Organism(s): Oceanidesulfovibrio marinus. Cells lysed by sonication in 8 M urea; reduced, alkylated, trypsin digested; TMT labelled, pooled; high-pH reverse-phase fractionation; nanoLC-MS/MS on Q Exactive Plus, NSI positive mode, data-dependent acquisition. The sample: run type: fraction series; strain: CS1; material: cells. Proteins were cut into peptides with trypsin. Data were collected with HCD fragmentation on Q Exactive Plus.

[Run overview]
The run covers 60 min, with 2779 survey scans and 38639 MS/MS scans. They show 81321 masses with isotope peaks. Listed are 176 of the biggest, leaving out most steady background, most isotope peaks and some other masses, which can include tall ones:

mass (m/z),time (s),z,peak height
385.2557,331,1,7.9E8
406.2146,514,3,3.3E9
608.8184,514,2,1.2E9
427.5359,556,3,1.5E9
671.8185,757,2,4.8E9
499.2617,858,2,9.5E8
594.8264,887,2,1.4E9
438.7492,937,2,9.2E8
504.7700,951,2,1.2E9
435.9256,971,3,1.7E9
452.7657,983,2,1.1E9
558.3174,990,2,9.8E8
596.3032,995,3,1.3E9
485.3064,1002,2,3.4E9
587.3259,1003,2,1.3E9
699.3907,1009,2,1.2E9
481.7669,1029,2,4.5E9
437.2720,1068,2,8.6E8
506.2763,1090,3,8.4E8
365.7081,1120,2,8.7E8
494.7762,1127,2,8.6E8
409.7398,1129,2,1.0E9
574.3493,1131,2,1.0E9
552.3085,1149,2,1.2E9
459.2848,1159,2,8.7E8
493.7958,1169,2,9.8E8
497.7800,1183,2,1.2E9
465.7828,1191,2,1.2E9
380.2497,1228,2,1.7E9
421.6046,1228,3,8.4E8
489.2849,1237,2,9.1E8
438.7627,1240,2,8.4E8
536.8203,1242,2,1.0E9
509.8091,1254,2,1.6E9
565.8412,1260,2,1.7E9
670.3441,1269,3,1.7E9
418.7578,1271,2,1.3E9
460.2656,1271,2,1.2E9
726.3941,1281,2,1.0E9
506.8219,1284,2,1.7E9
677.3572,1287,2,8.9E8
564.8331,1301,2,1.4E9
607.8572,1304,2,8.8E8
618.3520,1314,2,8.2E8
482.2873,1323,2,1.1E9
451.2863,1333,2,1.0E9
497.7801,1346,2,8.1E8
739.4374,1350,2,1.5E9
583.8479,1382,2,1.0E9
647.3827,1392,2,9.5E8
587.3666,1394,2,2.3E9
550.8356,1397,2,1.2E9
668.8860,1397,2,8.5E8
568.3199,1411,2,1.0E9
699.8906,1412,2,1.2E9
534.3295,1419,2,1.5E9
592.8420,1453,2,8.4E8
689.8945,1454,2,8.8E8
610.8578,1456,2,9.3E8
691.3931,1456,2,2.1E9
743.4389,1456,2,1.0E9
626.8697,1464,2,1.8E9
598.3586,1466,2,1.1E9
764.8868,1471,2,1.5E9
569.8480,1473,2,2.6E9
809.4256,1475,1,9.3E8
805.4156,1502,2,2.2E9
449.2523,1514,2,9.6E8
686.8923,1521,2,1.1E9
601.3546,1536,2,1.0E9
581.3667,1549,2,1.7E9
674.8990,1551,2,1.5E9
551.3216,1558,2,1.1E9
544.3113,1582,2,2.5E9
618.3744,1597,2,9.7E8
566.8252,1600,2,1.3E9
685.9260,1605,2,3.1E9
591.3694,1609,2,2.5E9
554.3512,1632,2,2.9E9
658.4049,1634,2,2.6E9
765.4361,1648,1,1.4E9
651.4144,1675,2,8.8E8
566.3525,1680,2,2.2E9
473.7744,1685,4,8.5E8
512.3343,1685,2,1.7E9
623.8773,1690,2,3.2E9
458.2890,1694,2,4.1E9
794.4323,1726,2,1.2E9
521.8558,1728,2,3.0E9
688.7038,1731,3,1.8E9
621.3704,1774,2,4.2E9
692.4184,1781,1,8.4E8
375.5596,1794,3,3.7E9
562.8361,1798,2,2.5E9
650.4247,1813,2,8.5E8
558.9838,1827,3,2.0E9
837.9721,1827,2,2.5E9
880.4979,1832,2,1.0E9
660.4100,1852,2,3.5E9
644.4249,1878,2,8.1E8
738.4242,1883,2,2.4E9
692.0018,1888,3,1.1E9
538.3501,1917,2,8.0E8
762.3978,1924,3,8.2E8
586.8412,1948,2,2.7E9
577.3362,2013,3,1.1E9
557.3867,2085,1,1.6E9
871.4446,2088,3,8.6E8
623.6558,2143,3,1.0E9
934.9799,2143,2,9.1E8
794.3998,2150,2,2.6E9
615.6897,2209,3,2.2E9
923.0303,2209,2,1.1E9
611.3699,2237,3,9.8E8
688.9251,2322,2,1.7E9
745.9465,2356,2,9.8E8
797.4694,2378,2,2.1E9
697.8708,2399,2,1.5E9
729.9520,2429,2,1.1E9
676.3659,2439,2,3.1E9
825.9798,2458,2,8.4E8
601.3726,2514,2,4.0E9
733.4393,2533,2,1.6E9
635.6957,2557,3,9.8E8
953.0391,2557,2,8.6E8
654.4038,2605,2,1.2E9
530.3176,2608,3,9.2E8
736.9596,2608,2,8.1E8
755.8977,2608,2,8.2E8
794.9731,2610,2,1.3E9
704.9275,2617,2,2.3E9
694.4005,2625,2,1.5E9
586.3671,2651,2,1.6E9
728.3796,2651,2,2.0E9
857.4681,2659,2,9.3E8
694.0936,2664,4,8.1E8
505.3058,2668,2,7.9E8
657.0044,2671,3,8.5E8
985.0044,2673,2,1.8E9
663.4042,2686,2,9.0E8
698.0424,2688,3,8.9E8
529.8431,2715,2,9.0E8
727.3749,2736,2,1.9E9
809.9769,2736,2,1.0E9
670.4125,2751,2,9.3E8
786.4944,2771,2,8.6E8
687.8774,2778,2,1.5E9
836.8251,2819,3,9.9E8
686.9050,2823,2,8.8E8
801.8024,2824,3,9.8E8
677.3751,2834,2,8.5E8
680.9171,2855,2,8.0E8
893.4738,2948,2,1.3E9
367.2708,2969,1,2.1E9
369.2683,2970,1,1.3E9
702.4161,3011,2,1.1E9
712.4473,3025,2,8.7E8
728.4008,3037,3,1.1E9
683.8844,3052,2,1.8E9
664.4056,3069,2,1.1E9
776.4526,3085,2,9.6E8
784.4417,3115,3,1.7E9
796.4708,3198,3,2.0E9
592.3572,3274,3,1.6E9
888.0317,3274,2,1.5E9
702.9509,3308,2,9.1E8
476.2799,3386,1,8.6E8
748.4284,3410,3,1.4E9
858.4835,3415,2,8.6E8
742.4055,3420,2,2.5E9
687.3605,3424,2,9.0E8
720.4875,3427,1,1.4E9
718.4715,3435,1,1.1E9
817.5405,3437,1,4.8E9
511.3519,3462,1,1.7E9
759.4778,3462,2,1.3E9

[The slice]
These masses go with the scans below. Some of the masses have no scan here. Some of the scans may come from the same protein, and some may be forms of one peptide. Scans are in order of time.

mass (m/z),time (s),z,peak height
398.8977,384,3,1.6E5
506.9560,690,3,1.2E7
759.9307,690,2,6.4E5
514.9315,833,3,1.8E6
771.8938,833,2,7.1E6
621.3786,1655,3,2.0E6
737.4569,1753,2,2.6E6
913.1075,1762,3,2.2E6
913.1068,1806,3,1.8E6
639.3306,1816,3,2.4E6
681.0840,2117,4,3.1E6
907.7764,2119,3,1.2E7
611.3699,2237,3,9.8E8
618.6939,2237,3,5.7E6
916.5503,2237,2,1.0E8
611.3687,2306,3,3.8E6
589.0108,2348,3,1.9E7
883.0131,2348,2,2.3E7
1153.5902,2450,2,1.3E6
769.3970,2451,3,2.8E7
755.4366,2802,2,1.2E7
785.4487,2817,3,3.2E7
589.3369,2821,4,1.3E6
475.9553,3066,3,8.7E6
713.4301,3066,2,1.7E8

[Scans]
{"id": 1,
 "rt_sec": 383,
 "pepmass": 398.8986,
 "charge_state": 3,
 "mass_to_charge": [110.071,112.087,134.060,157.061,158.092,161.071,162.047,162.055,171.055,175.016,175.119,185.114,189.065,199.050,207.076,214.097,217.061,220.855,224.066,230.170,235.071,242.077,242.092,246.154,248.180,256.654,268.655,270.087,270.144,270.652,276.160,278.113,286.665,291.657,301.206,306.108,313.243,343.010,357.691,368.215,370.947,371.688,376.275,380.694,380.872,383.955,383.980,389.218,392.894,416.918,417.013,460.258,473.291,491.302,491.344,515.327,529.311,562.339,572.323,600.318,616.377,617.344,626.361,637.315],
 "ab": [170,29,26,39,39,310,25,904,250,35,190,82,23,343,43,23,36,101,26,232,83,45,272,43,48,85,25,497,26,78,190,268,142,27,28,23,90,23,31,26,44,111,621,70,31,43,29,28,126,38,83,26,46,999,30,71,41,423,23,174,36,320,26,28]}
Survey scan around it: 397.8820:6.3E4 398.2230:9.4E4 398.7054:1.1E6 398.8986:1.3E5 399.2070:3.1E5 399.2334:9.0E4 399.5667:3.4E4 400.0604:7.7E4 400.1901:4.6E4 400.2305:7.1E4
Identified fragments: no ion series assigned
Peptide: unidentified

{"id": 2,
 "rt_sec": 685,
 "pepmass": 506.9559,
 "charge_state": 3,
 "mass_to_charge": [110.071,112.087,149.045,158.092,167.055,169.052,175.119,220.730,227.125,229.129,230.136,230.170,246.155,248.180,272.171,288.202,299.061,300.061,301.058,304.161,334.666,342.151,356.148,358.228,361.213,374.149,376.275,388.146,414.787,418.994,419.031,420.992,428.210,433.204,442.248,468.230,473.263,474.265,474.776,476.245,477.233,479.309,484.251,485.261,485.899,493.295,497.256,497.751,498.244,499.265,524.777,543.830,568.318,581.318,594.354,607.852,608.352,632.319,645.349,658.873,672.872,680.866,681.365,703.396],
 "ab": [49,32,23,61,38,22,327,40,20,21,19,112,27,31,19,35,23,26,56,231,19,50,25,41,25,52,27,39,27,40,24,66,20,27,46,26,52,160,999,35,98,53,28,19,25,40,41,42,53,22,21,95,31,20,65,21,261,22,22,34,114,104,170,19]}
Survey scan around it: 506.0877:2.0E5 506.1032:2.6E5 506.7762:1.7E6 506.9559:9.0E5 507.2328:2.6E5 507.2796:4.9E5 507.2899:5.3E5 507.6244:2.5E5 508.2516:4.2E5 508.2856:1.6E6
Identified fragments: 175.119 y1 +R, 304.161 y2 +E, 433.204 y3 +E, 524.777 y6++ +K[+229.1629]EE, 581.318 y7++ +I, 358.228 b1 +[+229.1629]-Q, 414.787 b3++ +IK[+229.1629], 479.309 b4++ +E, 543.830 b5++ +E, 608.352 b6++ +E, 672.872 b7++ +E, 158.092 y1-NH3, 112.087 immonium R-NH3, 230.170 whole tag
Peptide: [+229.1629]-QIK[+229.1629]EEEER (almost certain, 99%)

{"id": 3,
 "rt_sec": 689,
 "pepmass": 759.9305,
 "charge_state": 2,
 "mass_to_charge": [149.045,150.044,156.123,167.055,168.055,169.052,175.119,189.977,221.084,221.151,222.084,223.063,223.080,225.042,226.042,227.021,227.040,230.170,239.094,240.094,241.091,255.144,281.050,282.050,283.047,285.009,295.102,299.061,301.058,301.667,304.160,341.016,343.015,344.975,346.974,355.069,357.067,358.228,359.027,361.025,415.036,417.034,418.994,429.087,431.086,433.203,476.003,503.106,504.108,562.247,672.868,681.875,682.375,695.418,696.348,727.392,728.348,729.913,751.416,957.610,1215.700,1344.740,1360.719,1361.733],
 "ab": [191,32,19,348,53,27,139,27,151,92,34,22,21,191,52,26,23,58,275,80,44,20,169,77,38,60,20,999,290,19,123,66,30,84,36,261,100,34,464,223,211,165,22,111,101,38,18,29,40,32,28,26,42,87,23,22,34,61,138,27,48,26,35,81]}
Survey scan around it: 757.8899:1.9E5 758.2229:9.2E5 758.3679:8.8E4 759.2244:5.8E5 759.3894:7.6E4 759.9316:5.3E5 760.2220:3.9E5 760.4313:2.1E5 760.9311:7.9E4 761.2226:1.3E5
Same neutral mass as scan 2, in a different charge state and at about the same time. Shared peaks include scan 2's b1, b7++, y1, y2 and y3.
Identified fragments: 175.119 y1 +R, 304.160 y2 +E, 433.203 y3 +E, 562.247 y4 +E, 358.228 b1 +[+229.1629]-Q, 957.610 b4 +IK[+229.1629]E, 1215.700 b6 +EE, 1344.740 b7 +E, 672.868 b7++, 751.416 prec-NH3++, 230.170 whole tag
Peptide: [+229.1629]-QIK[+229.1629]EEEER (highly likely, 90%)

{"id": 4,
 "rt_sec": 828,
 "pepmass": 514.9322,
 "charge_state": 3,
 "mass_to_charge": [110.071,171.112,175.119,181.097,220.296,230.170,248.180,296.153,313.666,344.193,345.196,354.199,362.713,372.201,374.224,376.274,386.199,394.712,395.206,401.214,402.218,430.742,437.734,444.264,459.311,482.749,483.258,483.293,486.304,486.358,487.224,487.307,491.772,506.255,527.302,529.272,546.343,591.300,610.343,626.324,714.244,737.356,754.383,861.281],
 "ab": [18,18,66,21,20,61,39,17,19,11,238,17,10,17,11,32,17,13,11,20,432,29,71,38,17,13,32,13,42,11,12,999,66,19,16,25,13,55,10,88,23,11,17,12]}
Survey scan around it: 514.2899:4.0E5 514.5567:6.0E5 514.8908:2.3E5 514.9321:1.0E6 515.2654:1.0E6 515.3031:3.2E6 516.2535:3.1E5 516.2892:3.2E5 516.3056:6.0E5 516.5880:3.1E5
Identified fragments: 175.119 y1 +R, 529.272 y4 +PQE, 626.324 y5 +P, 313.666 y5++, 754.383 y6 +Q, 444.264 b2 +[+229.1629]-VD, 591.300 b3 +M[+15.9949], 737.356 y6-NH3, 527.302 b3-CH4SO, 230.170 whole tag
Peptide: [+229.1629]-VDM[+15.9949]PTQPPQER (highly likely, 90%)

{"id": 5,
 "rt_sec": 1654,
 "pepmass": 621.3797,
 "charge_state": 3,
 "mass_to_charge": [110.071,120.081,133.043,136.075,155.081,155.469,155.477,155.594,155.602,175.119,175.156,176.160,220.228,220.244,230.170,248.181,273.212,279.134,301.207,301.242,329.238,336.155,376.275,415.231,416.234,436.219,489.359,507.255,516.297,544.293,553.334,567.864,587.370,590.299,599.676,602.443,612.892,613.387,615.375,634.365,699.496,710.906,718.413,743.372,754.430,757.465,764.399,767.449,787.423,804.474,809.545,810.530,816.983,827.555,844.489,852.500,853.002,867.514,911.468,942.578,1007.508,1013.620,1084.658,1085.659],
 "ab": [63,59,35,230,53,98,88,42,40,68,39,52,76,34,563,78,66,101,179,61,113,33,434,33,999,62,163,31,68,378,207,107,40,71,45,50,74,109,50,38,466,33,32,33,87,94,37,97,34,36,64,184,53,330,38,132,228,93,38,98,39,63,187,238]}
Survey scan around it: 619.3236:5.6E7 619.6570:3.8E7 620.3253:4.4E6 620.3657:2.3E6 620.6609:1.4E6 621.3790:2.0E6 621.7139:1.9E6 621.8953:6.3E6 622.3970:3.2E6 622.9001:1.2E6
Identified fragments: 376.275 y1 +K[+229.1629], 553.334 y5++, 710.906 y8++ +TVD, 767.449 y9++ +L, 329.238 b1 +[+229.1629]-V, 757.465 b5, 613.387 b7-H2O++, 301.242 a1, 615.375 prec-H2O+++, 230.170 whole tag
Peptide: [+229.1629]-VLTVDK[+229.1629]ENEK[+229.1629] (highly likely, 90%)

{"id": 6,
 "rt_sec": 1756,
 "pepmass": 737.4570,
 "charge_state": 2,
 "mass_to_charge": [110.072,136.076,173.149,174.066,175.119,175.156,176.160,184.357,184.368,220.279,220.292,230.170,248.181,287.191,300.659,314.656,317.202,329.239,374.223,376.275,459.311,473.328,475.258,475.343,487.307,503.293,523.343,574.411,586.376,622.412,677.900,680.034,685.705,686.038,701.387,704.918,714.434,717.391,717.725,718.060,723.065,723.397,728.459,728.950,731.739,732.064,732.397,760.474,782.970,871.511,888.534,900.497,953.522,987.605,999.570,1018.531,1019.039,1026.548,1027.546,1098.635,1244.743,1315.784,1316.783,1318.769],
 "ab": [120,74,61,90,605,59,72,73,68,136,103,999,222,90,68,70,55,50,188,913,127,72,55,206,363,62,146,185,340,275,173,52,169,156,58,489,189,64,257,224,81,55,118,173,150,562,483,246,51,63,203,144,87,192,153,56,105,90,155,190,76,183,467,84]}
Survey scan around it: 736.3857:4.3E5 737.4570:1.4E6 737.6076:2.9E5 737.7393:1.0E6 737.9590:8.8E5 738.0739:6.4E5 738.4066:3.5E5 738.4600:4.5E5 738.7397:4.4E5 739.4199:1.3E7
Identified fragments: 376.275 y1 +K[+229.1629], 475.343 y2 +V, 574.411 y3 +V, 760.474 y5 +GE, 888.534 y6 +Q, 987.605 y7 +V, 287.191 b1 +[+229.1629]-G, 374.223 b2 +S, 487.307 b3 +I, 586.376 b4 +V, 714.434 b5 +Q, 900.497 b7 +GE, 999.570 b8 +V, 1098.635 b9 +V, 871.511 y6-NH3, 459.311 a3, 230.170 whole tag
Peptide: [+229.1629]-GSIVQGEVVK[+229.1629] (almost certain, 99%)

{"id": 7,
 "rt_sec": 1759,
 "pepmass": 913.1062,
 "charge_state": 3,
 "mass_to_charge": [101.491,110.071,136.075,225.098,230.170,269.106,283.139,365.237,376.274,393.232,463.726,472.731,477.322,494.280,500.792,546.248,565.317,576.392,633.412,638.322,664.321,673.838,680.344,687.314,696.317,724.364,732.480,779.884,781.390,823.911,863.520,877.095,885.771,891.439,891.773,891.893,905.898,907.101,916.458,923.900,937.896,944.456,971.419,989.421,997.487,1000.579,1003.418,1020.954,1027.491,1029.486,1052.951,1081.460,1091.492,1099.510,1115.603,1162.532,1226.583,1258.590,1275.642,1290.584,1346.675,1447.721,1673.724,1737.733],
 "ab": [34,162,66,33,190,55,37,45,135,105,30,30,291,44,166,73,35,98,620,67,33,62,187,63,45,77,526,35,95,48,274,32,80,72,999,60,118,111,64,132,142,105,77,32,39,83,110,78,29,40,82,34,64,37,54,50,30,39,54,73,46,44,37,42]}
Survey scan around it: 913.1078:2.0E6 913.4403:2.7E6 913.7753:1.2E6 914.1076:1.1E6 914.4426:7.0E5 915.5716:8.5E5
Identified fragments: 376.274 y1 +K[+229.1629], 477.322 y2 +T, 576.392 y3 +V, 633.412 y4 +G, 732.480 y5 +V, 863.520 y6 +M, 1000.579 y7 +H, 500.792 y7++, 1115.603 y8 +D, 1275.642 y9 +C[+57.0215], 638.322 y9++, 1346.675 y10 +A, 673.838 y10++, 1447.721 y11 +T, 724.364 y11++, 823.911 y13++ +AQ, 1029.486 y16++ +TYM[+15.9949], 393.232 b1 +[+229.1629]-Y, 494.280 b2 +T, 565.317 b3 +A, 680.344 b4 +D, 781.390 b5 +T, 944.456 b6 +Y, 1091.492 b7 +M[+15.9949], 1162.532 b8 +A, 1290.584 b9 +Q, 1737.733 b13, 937.896 b14++ +H, 1003.418 b15++ +M, 1052.951 b16++ +V, 1081.460 b17++ +G, 779.884 y12-NH3++, 997.487 y16-CH4SO++, 1027.491 b7-CH4SO, 1226.583 b9-CH4SO, 1673.724 b13-CH4SO, 365.237 a1, 916.458 a6, 891.773 prec-CH4SO+++, 907.101 prec-H2O+++, 269.106 internal HM, 110.071 immonium H, 136.075 immonium Y, 230.170 whole tag
Peptide: [+229.1629]-YTADTYM[+15.9949]AQTAC[+57.0215]DHMVGVTK[+229.1629] (almost certain, 99%)

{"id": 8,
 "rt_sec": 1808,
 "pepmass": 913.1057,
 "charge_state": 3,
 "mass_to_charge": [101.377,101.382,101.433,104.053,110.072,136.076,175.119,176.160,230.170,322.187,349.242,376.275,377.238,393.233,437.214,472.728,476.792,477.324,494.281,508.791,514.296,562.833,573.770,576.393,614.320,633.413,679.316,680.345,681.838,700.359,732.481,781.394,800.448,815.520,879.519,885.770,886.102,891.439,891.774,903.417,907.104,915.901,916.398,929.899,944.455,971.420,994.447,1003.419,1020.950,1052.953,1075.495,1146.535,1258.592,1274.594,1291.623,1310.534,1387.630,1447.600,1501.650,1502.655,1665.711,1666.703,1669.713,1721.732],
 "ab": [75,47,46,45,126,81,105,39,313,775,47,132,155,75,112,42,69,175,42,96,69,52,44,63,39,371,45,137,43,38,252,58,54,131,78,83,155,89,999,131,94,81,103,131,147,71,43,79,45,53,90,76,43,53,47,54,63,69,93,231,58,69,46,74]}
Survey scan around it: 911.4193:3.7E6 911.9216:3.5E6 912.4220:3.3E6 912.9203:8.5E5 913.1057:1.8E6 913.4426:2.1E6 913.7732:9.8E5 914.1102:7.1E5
The same precursor as scan 7. A modification may sit on another residue here, which would move the fragments between the two sites. The peaks in common include that scan's b6, b15++, b16++, y1, y2, y3, y4 and y5.
Identified fragments: 376.275 y1 +K[+229.1629], 477.324 y2 +T, 576.393 y3 +V, 633.413 y4 +G, 732.481 y5 +V, 879.519 y6 +M[+15.9949], 508.791 y7++ +H, 1291.623 y9 +C[+57.0215]D, 681.838 y10++ +A, 393.233 b1 +[+229.1629]-Y, 494.281 b2 +T, 680.345 b4 +AD, 781.394 b5 +T, 944.455 b6 +Y, 1075.495 b7 +M, 1146.535 b8 +A, 1274.594 b9 +Q, 1721.732 b13, 929.899 b14++ +H, 1003.419 b15++ +M[+15.9949], 1052.953 b16++ +V, 815.520 y6-CH4SO, 476.792 y7-CH4SO++, 891.774 prec-CH4SO+++, 907.104 prec-H2O+++, 104.053 immonium M, 110.072 immonium H, 136.076 immonium Y, 230.170 whole tag
Peptide: [+229.1629]-YTADTYMAQTAC[+57.0215]DHM[+15.9949]VGVTK[+229.1629] (almost certain, 99%)

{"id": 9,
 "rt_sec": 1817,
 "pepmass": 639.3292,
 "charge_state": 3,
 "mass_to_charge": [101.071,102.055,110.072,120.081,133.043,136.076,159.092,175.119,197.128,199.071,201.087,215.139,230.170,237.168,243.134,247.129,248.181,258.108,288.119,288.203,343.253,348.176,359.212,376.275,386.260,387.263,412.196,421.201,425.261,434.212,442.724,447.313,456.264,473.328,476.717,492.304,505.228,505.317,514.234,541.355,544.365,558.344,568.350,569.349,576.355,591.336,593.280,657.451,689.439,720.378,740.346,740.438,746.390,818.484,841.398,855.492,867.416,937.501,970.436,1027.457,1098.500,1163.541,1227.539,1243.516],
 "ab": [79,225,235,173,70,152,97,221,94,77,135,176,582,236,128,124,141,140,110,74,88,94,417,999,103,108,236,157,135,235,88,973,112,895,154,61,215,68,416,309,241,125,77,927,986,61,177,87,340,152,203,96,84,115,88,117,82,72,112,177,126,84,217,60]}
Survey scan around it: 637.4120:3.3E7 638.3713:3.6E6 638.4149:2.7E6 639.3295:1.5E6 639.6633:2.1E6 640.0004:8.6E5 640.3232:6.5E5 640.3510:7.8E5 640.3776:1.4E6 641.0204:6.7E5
Identified fragments: 376.275 y1 +K[+229.1629], 447.313 y2 +A, 576.355 y3 +E, 689.439 y4 +I, 818.484 y5 +E, 593.280 b3 +[+229.1629]-SEM[+15.9949], 740.346 b4 +F, 841.398 b5 +T, 970.436 b6 +E, 1027.457 b7 +G, 1098.500 b8 +A, 1227.539 b9 +E, 558.344 y3-H2O, 1163.541 b9-CH4SO, 258.108 internal EGA, 288.119 internal TEG, 102.055 immonium E, 120.081 immonium F, 230.170 whole tag
Peptide: [+229.1629]-SEM[+15.9949]FTEGAEIEAK[+229.1629] (almost certain, 99%)

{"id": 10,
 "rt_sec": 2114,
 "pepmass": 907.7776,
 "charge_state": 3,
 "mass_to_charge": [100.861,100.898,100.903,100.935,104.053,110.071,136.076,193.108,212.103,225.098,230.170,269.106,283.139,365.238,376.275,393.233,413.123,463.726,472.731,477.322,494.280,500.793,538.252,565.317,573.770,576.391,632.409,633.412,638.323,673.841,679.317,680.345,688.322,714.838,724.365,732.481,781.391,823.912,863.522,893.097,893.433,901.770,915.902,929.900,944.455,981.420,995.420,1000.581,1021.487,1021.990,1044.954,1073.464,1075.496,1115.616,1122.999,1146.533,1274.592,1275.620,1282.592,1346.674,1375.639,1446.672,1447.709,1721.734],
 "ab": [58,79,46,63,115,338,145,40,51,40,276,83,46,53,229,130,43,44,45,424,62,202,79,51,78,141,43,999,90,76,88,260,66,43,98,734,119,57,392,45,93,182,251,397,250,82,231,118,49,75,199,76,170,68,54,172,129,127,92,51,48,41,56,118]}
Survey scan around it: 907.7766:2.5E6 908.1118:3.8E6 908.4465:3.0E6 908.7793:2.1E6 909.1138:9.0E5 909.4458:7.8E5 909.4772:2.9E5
Against scan 8, the neutral mass is about 15.98 Da lighter. The peaks in common include that scan's b9, b13, b14++, y1, y2, y3, y4 and y5. Moved by the same mass, divided by the ion's charge: scan 8's b15++ to 995.420, b16++ to 1044.954, y6 to 863.522, y7++ to 500.793, y10++ to 673.841.
Identified fragments: 376.275 y1 +K[+229.1629], 477.322 y2 +T, 576.391 y3 +V, 633.412 y4 +G, 732.481 y5 +V, 863.522 y6 +M, 1000.581 y7 +H, 500.793 y7++, 1115.616 y8 +D, 638.323 y9++ +C[+57.0215], 1346.674 y10 +A, 673.841 y10++, 1447.709 y11 +T, 724.365 y11++, 823.912 y13++ +AQ, 1021.487 y16++ +TYM, 393.233 b1 +[+229.1629]-Y, 494.280 b2 +T, 565.317 b3 +A, 680.345 b4 +D, 781.391 b5 +T, 944.455 b6 +Y, 1075.496 b7 +M, 1146.533 b8 +A, 1274.592 b9 +Q, 1375.639 b10 +T, 1446.672 b11 +A, 1721.734 b13 +C[+57.0215]D, 929.900 b14++ +H, 995.420 b15++ +M, 1044.954 b16++ +V, 1073.464 b17++ +G, 1122.999 b18++ +V, 365.238 a1, 901.770 prec-H2O+++, 269.106 internal HM, 413.123 internal C[+57.0215]DH, 104.053 immonium M, 110.071 immonium H, 136.076 immonium Y, 230.170 whole tag, 1021.990 y16++ isotope
Peptide: [+229.1629]-YTADTYMAQTAC[+57.0215]DHMVGVTK[+229.1629] (almost certain, 99%)

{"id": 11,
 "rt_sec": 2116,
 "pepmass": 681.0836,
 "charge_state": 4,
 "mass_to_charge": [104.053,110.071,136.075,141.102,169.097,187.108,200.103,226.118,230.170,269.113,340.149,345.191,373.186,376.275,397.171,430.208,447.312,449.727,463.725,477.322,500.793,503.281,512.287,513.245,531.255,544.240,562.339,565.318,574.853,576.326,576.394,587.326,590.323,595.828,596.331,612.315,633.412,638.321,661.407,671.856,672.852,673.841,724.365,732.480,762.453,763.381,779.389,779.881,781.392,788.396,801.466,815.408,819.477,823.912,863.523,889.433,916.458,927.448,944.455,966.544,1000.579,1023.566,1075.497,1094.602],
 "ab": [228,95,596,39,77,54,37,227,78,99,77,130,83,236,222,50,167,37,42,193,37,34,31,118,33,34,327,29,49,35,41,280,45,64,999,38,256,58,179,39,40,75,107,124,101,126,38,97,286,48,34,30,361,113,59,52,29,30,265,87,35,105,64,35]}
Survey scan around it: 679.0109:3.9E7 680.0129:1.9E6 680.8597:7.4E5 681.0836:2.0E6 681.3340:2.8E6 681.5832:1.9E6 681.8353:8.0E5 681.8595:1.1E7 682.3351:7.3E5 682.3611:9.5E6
Same neutral mass as scan 10, in a different charge state and at about the same time. Recurring here: scan 10's y5, y6, y7, y7++, y9++, y10++, y11++ and y13++.
Identified fragments: 376.275 y1 +K[+229.1629], 477.322 y2 +T, 576.394 y3 +V, 633.412 y4 +G, 732.480 y5 +V, 863.523 y6 +M, 1000.579 y7 +H, 500.793 y7++, 638.321 y9++ +C[+57.0215]D, 673.841 y10++ +A, 724.365 y11++ +T, 788.396 y12++ +Q, 823.912 y13++ +A, 889.433 y14++ +M, 565.318 b3 +[+229.1629]-YTA, 781.392 b5 +DT, 944.455 b6 +Y, 1075.497 b7 +M, 779.389 y12-H2O++, 779.881 y12-NH3++, 763.381 b5-H2O, 916.458 a6, 200.103 internal AQ, 104.053 immonium M, 110.071 immonium H, 136.075 immonium Y, 230.170 whole tag
Peptide: [+229.1629]-YTADTYMAQTAC[+57.0215]DHMVGVTK[+229.1629] (almost certain, 99%)

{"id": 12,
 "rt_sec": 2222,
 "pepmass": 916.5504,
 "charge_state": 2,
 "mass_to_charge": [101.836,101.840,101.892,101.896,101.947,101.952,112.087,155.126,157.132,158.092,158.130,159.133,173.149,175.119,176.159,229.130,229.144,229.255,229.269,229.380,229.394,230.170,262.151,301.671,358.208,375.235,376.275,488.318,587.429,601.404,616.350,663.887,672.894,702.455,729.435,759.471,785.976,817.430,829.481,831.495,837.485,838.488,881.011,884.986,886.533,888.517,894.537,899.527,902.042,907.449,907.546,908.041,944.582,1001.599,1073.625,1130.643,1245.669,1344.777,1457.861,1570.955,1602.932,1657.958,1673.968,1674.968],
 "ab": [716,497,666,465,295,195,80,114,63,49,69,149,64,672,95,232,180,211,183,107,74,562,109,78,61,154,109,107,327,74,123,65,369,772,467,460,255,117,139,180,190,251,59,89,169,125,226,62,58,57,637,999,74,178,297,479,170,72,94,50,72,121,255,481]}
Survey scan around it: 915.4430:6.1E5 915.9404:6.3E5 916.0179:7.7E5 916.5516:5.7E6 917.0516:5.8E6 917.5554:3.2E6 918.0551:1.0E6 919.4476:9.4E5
Identified fragments: 175.119 y1 +R, 262.151 y2 +S, 375.235 y3 +L, 488.318 y4 +I, 601.404 y5 +L, 759.471 y7 +GT, 888.517 y8 +E, 1001.599 y9 +L, 1245.669 y11 +DE, 587.429 b1 +[+229.1629]-K[+229.1629], 702.455 b2 +D, 831.495 b3 +E, 944.582 b4 +L, 1073.625 b5 +E, 1130.643 b6 +G, 616.350 b7++ +T, 1344.777 b8 +L, 672.894 b8++, 1457.861 b9 +I, 729.435 b9++, 1570.955 b10 +L, 785.976 b10++, 158.092 y1-NH3, 358.208 y3-NH3, 663.887 b8-H2O++, 907.546 prec-H2O++, 908.041 prec-NH3++, 112.087 immonium R-NH3, 230.170 whole tag
Peptide: [+229.1629]-K[+229.1629]DELEGTLILSR (almost certain, 99%)

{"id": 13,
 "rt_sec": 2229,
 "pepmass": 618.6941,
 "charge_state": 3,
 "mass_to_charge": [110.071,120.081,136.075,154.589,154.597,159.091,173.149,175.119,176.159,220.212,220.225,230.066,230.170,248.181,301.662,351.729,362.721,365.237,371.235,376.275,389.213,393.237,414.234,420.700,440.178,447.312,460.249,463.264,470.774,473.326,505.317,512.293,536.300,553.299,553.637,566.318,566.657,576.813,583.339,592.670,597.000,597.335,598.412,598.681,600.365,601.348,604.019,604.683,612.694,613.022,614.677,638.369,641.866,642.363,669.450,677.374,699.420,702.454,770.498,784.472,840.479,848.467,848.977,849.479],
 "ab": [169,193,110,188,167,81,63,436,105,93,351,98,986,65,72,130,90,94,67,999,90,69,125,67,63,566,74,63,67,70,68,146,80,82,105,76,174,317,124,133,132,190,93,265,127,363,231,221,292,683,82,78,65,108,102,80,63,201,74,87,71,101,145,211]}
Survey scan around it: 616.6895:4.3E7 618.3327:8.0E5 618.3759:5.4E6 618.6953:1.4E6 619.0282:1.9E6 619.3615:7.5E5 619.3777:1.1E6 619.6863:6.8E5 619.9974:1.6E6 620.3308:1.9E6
Identified fragments: no ion series assigned
Peptide: not identified

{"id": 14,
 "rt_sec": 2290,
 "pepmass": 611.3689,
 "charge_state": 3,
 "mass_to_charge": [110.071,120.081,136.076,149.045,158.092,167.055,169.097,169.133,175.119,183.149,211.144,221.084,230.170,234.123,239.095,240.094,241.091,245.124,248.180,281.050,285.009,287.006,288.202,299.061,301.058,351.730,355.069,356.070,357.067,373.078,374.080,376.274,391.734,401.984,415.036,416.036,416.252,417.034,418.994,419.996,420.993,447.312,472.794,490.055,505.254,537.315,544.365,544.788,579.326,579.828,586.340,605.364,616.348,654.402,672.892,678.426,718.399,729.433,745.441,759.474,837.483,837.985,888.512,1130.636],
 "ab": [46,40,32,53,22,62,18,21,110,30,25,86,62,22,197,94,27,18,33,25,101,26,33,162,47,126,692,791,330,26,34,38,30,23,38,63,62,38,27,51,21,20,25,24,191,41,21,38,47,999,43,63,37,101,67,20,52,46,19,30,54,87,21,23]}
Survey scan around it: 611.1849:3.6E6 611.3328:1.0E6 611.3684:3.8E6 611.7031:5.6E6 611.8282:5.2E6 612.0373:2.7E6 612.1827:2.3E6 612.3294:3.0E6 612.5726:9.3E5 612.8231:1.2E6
The same neutral mass as scan 12, in a different charge state. Shared peaks include that scan's b6, b7++, b8++, b9++, y1, y7 and y8.
Identified fragments: 175.119 y1 +R, 759.474 y7, 888.512 y8 +E, 351.730 b2++ +[+229.1629]-K[+229.1629]D, 416.252 b3++ +E, 472.794 b4++ +L, 537.315 b5++ +E, 1130.636 b6 +G, 616.348 b7++ +T, 672.892 b8++ +L, 729.433 b9++ +I, 158.092 y1-NH3, 245.124 y2-NH3, 605.364 prec-H2O+++, 230.170 whole tag
Peptide: [+229.1629]-K[+229.1629]DELEGTLILSR (highly likely, 90%)

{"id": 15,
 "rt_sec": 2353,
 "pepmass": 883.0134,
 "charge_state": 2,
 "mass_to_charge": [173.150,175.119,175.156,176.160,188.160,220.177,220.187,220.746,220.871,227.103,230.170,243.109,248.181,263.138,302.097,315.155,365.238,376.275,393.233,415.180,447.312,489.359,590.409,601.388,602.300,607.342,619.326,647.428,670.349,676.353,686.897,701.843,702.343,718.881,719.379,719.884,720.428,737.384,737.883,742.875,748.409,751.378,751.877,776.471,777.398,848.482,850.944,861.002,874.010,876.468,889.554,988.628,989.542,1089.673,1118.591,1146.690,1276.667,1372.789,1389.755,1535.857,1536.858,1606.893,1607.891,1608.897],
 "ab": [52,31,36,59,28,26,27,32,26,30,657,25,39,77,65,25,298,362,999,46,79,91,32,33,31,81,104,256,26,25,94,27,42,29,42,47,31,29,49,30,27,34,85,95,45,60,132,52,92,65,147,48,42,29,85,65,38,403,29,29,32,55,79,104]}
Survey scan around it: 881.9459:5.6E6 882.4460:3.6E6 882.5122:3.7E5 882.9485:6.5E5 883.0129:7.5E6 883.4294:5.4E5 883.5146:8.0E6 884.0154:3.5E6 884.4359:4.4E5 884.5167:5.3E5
Identified fragments: 376.275 y1 +K[+229.1629], 489.359 y2 +I, 590.409 y3 +T, 647.428 y4 +G, 776.471 y5 +E, 889.554 y6 +L, 988.628 y7 +V, 1089.673 y8 +T, 1146.690 y9 +G, 1372.789 y11 +PE, 686.897 y11++, 393.233 b1 +[+229.1629]-Y, 619.326 b3 +PE, 676.353 b4 +G, 777.398 b5 +T, 876.468 b6 +V, 989.542 b7 +L, 1118.591 b8 +E, 1276.667 b10 +GT, 1389.755 b11 +I, 365.238 a1, 874.010 prec-H2O++, 227.103 internal PE, 230.170 whole tag
Peptide: [+229.1629]-YPEGTVLEGTIK[+229.1629] (almost certain, 99%)

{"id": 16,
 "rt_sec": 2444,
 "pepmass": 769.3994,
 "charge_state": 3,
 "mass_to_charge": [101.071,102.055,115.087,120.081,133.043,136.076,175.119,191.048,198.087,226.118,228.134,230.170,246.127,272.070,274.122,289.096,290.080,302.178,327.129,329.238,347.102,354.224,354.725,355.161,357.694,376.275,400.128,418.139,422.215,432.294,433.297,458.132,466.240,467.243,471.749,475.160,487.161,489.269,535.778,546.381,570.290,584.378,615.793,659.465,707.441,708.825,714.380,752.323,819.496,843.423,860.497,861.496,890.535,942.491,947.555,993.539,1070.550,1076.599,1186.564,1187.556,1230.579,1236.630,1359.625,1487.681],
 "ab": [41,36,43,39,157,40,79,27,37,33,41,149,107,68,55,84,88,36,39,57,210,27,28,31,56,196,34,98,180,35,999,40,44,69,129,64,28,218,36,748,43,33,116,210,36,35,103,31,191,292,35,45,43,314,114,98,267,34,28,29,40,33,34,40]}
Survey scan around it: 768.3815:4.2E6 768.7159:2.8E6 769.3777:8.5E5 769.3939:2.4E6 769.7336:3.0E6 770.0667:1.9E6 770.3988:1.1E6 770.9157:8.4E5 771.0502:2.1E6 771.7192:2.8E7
Identified fragments: 376.275 y1 +K[+229.1629], 433.297 y2 +G, 546.381 y3 +L, 659.465 y4 +I, 819.496 y5 +C[+57.0215], 890.535 y6 +A, 947.555 y7 +G, 1076.599 y8 +E, 1236.630 y9 +C[+57.0215], 329.238 b1 +[+229.1629]-V, 489.269 b2 +C[+57.0215], 714.380 b4 +PQ, 843.423 b5 +E, 942.491 b6 +V, 1070.550 b7 +Q, 1230.579 b8 +C[+57.0215], 1359.625 b9 +E, 1487.681 b11 +GA, 226.118 internal PQ, 228.134 internal VQ, 246.127 internal C[+57.0215]I-CO, 272.070 internal C[+57.0215]E-H2O, 274.122 internal C[+57.0215]I, 289.096 internal QC[+57.0215], 290.080 internal C[+57.0215]E, 347.102 internal C[+57.0215]EG, 355.161 internal PQE, 400.128 internal QC[+57.0215]E-H2O, 418.139 internal QC[+57.0215]E, 475.160 internal QC[+57.0215]EG, 101.071 immonium Q, 102.055 immonium E, 133.043 immonium C(cam), 230.170 whole tag
Peptide: [+229.1629]-VC[+57.0215]PQEVQC[+57.0215]EGAC[+57.0215]ILGK[+229.1629] (almost certain, 99%)

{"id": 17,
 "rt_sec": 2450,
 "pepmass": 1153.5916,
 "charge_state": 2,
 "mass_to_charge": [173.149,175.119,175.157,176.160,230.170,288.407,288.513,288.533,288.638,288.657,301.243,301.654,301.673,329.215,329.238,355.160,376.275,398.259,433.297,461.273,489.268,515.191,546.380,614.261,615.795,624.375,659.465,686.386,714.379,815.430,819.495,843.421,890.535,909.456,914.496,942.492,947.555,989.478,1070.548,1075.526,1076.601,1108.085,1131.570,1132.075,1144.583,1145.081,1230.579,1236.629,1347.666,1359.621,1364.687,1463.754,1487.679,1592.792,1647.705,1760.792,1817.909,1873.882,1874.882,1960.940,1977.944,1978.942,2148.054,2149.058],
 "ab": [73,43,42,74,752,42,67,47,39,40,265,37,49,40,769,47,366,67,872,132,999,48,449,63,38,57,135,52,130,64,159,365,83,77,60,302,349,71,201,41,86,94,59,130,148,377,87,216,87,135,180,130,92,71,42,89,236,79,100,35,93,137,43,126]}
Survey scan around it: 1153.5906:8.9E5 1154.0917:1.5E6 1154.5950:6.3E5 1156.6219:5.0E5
Same neutral mass as scan 16, at another charge and at about the same time. Recurring here: scan 16's y2, y3, y4, y5, y6, y7, y8 and y9.
Identified fragments: 376.275 y1 +K[+229.1629], 433.297 y2 +G, 546.380 y3 +L, 659.465 y4 +I, 819.495 y5 +C[+57.0215], 890.535 y6 +A, 947.555 y7 +G, 1076.601 y8 +E, 1236.629 y9 +C[+57.0215], 1364.687 y10 +Q, 1463.754 y11 +V, 1592.792 y12 +E, 1817.909 y14 +PQ, 909.456 y14++, 1977.944 y15 +C[+57.0215], 989.478 y15++, 329.238 b1 +[+229.1629]-V, 489.268 b2 +C[+57.0215], 714.379 b4 +PQ, 843.421 b5 +E, 942.492 b6 +V, 1070.548 b7 +Q, 1230.579 b8 +C[+57.0215], 1359.621 b9 +E, 1487.679 b11 +GA, 1647.705 b12 +C[+57.0215], 1760.792 b13 +I, 1873.882 b14 +L, 1347.666 y10-NH3, 301.243 a1, 461.273 a2, 686.386 a4, 815.430 a5, 914.496 a6, 1144.583 prec-H2O++, 1145.081 prec-NH3++, 355.160 internal PQE, 515.191 internal C[+57.0215]PQE, 230.170 whole tag, 1874.882 b14 isotope, 1978.942 y15 isotope
Peptide: [+229.1629]-VC[+57.0215]PQEVQC[+57.0215]EGAC[+57.0215]ILGK[+229.1629] (almost certain, 99%)

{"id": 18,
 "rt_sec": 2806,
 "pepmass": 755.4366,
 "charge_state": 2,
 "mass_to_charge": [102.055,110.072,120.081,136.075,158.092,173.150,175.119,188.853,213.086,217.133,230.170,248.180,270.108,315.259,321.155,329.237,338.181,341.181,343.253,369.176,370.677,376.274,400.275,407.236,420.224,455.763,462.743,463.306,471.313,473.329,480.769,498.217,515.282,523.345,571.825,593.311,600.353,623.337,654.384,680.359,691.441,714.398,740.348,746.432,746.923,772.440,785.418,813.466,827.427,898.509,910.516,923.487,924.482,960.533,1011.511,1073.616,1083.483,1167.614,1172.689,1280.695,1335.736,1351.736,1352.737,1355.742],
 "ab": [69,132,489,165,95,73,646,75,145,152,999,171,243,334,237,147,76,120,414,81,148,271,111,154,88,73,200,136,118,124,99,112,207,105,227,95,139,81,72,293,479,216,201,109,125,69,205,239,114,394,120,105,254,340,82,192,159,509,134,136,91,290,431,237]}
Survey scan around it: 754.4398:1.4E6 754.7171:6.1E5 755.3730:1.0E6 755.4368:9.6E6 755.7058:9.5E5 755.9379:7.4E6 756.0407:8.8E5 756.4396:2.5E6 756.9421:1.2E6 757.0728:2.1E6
Identified fragments: 175.119 y1 +R, 338.181 y2 +Y, 910.516 y7, 455.763 y7++, 1167.614 y10 +GAE, 343.253 b1 +[+229.1629]-L, 400.275 b2 +G, 471.313 b3 +A, 600.353 b4 +E, 714.398 b5 +N, 813.466 b6 +V, 960.533 b7 +F, 1073.616 b8 +I, 1172.689 b9 +V, 158.092 y1-NH3, 321.155 y2-NH3, 420.224 y3-NH3, 315.259 a1, 746.432 prec-H2O++, 746.923 prec-NH3++, 102.055 immonium E, 120.081 immonium F, 136.075 immonium Y, 230.170 whole tag
Peptide: [+229.1629]-LGAENVFIVYR (almost certain, 99%)

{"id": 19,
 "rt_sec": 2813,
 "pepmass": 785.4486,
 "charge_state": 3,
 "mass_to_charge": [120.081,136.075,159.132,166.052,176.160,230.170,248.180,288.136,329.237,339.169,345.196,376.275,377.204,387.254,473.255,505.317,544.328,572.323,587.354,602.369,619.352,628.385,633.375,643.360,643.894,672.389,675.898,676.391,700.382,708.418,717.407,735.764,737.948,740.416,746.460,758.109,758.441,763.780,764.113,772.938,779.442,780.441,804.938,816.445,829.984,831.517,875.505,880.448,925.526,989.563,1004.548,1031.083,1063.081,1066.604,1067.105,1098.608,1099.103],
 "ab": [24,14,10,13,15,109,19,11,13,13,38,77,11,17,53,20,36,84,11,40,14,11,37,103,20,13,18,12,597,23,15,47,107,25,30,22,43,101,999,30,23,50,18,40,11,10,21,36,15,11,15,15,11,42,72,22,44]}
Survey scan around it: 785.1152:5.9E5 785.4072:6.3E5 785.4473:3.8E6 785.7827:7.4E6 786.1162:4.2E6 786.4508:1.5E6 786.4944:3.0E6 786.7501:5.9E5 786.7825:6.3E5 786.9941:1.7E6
Identified fragments: 376.275 y1 +K[+229.1629], 505.317 y2 +E, 633.375 y3 +Q, 746.460 y4 +I, 875.505 y5 +E, 1004.548 y6 +E, 737.948 y8++ +K[+229.1629]L, 989.563 y12++, 377.204 b1 +[+229.1629]-M[+15.9949], 880.448 b5, 619.352 b6++ +K[+229.1629], 675.898 b7++ +L, 740.416 b8++ +E, 804.938 b9++ +E, 816.445 b5-CH4SO, 764.113 prec-CH4SO+++, 779.442 prec-H2O+++, 120.081 immonium F, 230.170 whole tag
Peptide: [+229.1629]-M[+15.9949]QLFDK[+229.1629]LEEIQEK[+229.1629] (highly likely, 90%)

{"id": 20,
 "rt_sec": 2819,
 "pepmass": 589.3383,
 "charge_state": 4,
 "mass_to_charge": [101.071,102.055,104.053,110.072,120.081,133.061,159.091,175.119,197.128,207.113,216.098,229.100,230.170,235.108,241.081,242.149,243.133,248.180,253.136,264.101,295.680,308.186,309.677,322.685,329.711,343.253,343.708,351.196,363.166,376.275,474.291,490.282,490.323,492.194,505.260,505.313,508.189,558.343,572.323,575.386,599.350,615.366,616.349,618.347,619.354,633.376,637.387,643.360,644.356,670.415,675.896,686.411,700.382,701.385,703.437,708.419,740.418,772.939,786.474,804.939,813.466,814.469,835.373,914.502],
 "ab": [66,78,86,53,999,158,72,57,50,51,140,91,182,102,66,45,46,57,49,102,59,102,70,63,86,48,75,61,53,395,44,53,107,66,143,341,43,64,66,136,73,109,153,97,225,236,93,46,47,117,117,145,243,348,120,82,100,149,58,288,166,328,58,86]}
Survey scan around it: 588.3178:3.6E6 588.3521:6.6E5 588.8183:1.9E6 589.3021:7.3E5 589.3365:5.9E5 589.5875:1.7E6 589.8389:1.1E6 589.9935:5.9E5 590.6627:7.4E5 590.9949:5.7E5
The same neutral mass as scan 19, at another charge and at about the same time. Shared peaks include that scan's b6++, b7++, b8++, b9++, y1, y2 and y3.
Identified fragments: 376.275 y1 +K[+229.1629], 505.313 y2 +E, 633.376 y3 +Q, 505.260 b2 +[+229.1629]-M[+15.9949]Q, 618.347 b3 +L, 619.354 b6++ +FDK[+229.1629], 675.896 b7++ +L, 740.418 b8++ +E, 804.939 b9++ +E, 615.366 y3-H2O, 616.349 y3-NH3, 308.186 y3-H2O++, 242.149 internal QL, 243.133 internal LE, 101.071 immonium Q, 102.055 immonium E, 104.053 immonium M, 120.081 immonium F, 230.170 whole tag
Peptide: [+229.1629]-M[+15.9949]QLFDK[+229.1629]LEEIQEK[+229.1629] (almost certain, 99%)

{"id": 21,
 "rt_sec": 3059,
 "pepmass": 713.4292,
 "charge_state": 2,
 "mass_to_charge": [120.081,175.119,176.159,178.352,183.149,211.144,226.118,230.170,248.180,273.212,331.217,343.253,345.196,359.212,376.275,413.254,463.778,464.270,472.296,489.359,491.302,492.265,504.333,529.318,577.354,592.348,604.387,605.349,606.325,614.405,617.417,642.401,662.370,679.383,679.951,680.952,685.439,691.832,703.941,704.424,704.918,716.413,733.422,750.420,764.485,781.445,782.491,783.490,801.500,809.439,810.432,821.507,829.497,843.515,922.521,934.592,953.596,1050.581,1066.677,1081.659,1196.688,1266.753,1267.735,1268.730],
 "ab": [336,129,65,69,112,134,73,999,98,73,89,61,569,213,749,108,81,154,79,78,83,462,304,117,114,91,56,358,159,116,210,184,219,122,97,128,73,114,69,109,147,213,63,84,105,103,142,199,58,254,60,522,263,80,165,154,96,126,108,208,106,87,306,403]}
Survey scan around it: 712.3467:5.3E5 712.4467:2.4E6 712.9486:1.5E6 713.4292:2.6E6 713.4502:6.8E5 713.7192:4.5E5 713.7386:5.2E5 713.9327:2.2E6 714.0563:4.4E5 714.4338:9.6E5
Identified fragments: 376.275 y1 +K[+229.1629], 504.333 y2 +Q, 617.417 y3 +L, 764.485 y4 +F, 821.507 y5 +G, 934.592 y6 +I, 1081.659 y7 +F, 345.196 b1 +[+229.1629]-D, 492.265 b2 +F, 605.349 b3 +I, 662.370 b4 +G, 809.439 b5 +F, 922.521 b6 +L, 1050.581 b7 +Q, 464.270 a2, 577.354 a3, 781.445 a5, 704.424 prec-H2O++, 704.918 prec-NH3++, 120.081 immonium F, 230.170 whole tag
Peptide: [+229.1629]-DFIGFLQK[+229.1629] (almost certain, 99%)

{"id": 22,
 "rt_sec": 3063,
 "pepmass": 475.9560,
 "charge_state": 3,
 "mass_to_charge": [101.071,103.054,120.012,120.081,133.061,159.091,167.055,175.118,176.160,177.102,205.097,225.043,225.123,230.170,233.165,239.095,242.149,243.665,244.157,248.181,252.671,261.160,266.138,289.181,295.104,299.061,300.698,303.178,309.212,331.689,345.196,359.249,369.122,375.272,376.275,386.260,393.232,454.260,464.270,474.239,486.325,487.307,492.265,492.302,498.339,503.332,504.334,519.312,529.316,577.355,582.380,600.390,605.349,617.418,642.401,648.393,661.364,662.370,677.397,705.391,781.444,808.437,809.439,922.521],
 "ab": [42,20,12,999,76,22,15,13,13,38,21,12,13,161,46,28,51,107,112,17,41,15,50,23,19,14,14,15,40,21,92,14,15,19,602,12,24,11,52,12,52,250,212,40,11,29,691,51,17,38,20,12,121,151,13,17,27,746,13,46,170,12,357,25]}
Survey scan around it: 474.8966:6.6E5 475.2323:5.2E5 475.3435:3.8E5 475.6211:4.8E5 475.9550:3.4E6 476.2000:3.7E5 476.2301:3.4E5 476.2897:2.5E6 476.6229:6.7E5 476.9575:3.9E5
Same neutral mass as scan 21, at another charge and at about the same time. Shared peaks include scan 21's b2, b3, b4, b5, b6, y1, y2 and y3.
Identified fragments: 376.275 y1 +K[+229.1629], 504.334 y2 +Q, 252.671 y2++, 617.418 y3 +L, 309.212 y3++, 345.196 b1 +[+229.1629]-D, 492.265 b2 +F, 605.349 b3 +I, 662.370 b4 +G, 809.439 b5 +F, 922.521 b6 +L, 359.249 y1-NH3, 486.325 y2-H2O, 487.307 y2-NH3, 244.157 y2-NH3++, 600.390 y3-NH3, 300.698 y3-NH3++, 464.270 a2, 577.355 a3, 781.444 a5, 177.102 internal GF-CO, 205.097 internal GF, 233.165 internal FI-CO, 242.149 internal LQ, 261.160 internal FI, 101.071 immonium Q, 120.081 immonium F, 230.170 whole tag
Peptide: [+229.1629]-DFIGFLQK[+229.1629] (almost certain, 99%)

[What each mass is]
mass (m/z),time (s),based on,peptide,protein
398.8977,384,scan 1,unassigned,-
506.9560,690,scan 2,[+229.1629]-QIK[+229.1629]EEEER,Small ribosomal subunit protein bS1 (A0A6P1ZKT8)
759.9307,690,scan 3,[+229.1629]-QIK[+229.1629]EEEER,Small ribosomal subunit protein bS1 (A0A6P1ZKT8)
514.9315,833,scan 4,[+229.1629]-VDM[+15.9949]PTQPPQER,gltA
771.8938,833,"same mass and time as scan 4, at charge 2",[+229.1629]-VDM[+15.9949]PTQPPQER,gltA
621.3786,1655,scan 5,[+229.1629]-VLTVDK[+229.1629]ENEK[+229.1629],Small ribosomal subunit protein bS1 (A0A6P1ZKT8)
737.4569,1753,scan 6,[+229.1629]-GSIVQGEVVK[+229.1629],Small ribosomal subunit protein bS1 (A0A6P1ZKT8)
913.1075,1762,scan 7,[+229.1629]-YTADTYM[+15.9949]AQTAC[+57.0215]DHMVGVTK[+229.1629],gltA
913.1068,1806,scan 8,[+229.1629]-YTADTYMAQTAC[+57.0215]DHM[+15.9949]VGVTK[+229.1629],gltA
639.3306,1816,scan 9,[+229.1629]-SEM[+15.9949]FTEGAEIEAK[+229.1629],Small ribosomal subunit protein bS1 (A0A6P1ZKT8)
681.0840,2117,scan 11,[+229.1629]-YTADTYMAQTAC[+57.0215]DHMVGVTK[+229.1629],gltA
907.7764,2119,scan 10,[+229.1629]-YTADTYMAQTAC[+57.0215]DHMVGVTK[+229.1629],gltA
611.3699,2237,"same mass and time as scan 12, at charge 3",[+229.1629]-K[+229.1629]DELEGTLILSR,Small ribosomal subunit protein bS1 (A0A6P1ZKT8)
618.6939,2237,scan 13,unassigned,-
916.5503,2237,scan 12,[+229.1629]-K[+229.1629]DELEGTLILSR,Small ribosomal subunit protein bS1 (A0A6P1ZKT8)
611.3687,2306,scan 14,[+229.1629]-K[+229.1629]DELEGTLILSR,Small ribosomal subunit protein bS1 (A0A6P1ZKT8)
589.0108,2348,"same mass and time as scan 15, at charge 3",[+229.1629]-YPEGTVLEGTIK[+229.1629],Small ribosomal subunit protein bS1 (A0A6P1ZKT8)
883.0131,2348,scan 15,[+229.1629]-YPEGTVLEGTIK[+229.1629],Small ribosomal subunit protein bS1 (A0A6P1ZKT8)
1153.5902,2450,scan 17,[+229.1629]-VC[+57.0215]PQEVQC[+57.0215]EGAC[+57.0215]ILGK[+229.1629],gltA
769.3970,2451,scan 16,[+229.1629]-VC[+57.0215]PQEVQC[+57.0215]EGAC[+57.0215]ILGK[+229.1629],gltA
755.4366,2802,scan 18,[+229.1629]-LGAENVFIVYR,gltA
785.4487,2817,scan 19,[+229.1629]-M[+15.9949]QLFDK[+229.1629]LEEIQEK[+229.1629],Small ribosomal subunit protein bS1 (A0A6P1ZKT8)
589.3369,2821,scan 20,[+229.1629]-M[+15.9949]QLFDK[+229.1629]LEEIQEK[+229.1629],Small ribosomal subunit protein bS1 (A0A6P1ZKT8)
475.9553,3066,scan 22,[+229.1629]-DFIGFLQK[+229.1629],gltA
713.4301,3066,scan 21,[+229.1629]-DFIGFLQK[+229.1629],gltA

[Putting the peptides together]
- Scans 2, 3, 5, 6, 9, 12, 14, 15, 19 and 20: 7 peptides of Small ribosomal subunit protein bS1 (DQK91_03295, A0A6P1ZKT8). These scans cover residues 37-46, 91-102, 108-120, 377-388, 435-444, 508-520 and 537-544 of its 575 residues.
- Scans 4, 7, 8, 10, 11, 16, 17, 18, 21 and 22: 5 peptides of Glutamate synthase (NADPH), homotetrameric (gltA, A0A6P1ZBI1). These scans cover residues 19-29, 72-79, 102-117, 130-149 and 319-329 of its 483 residues.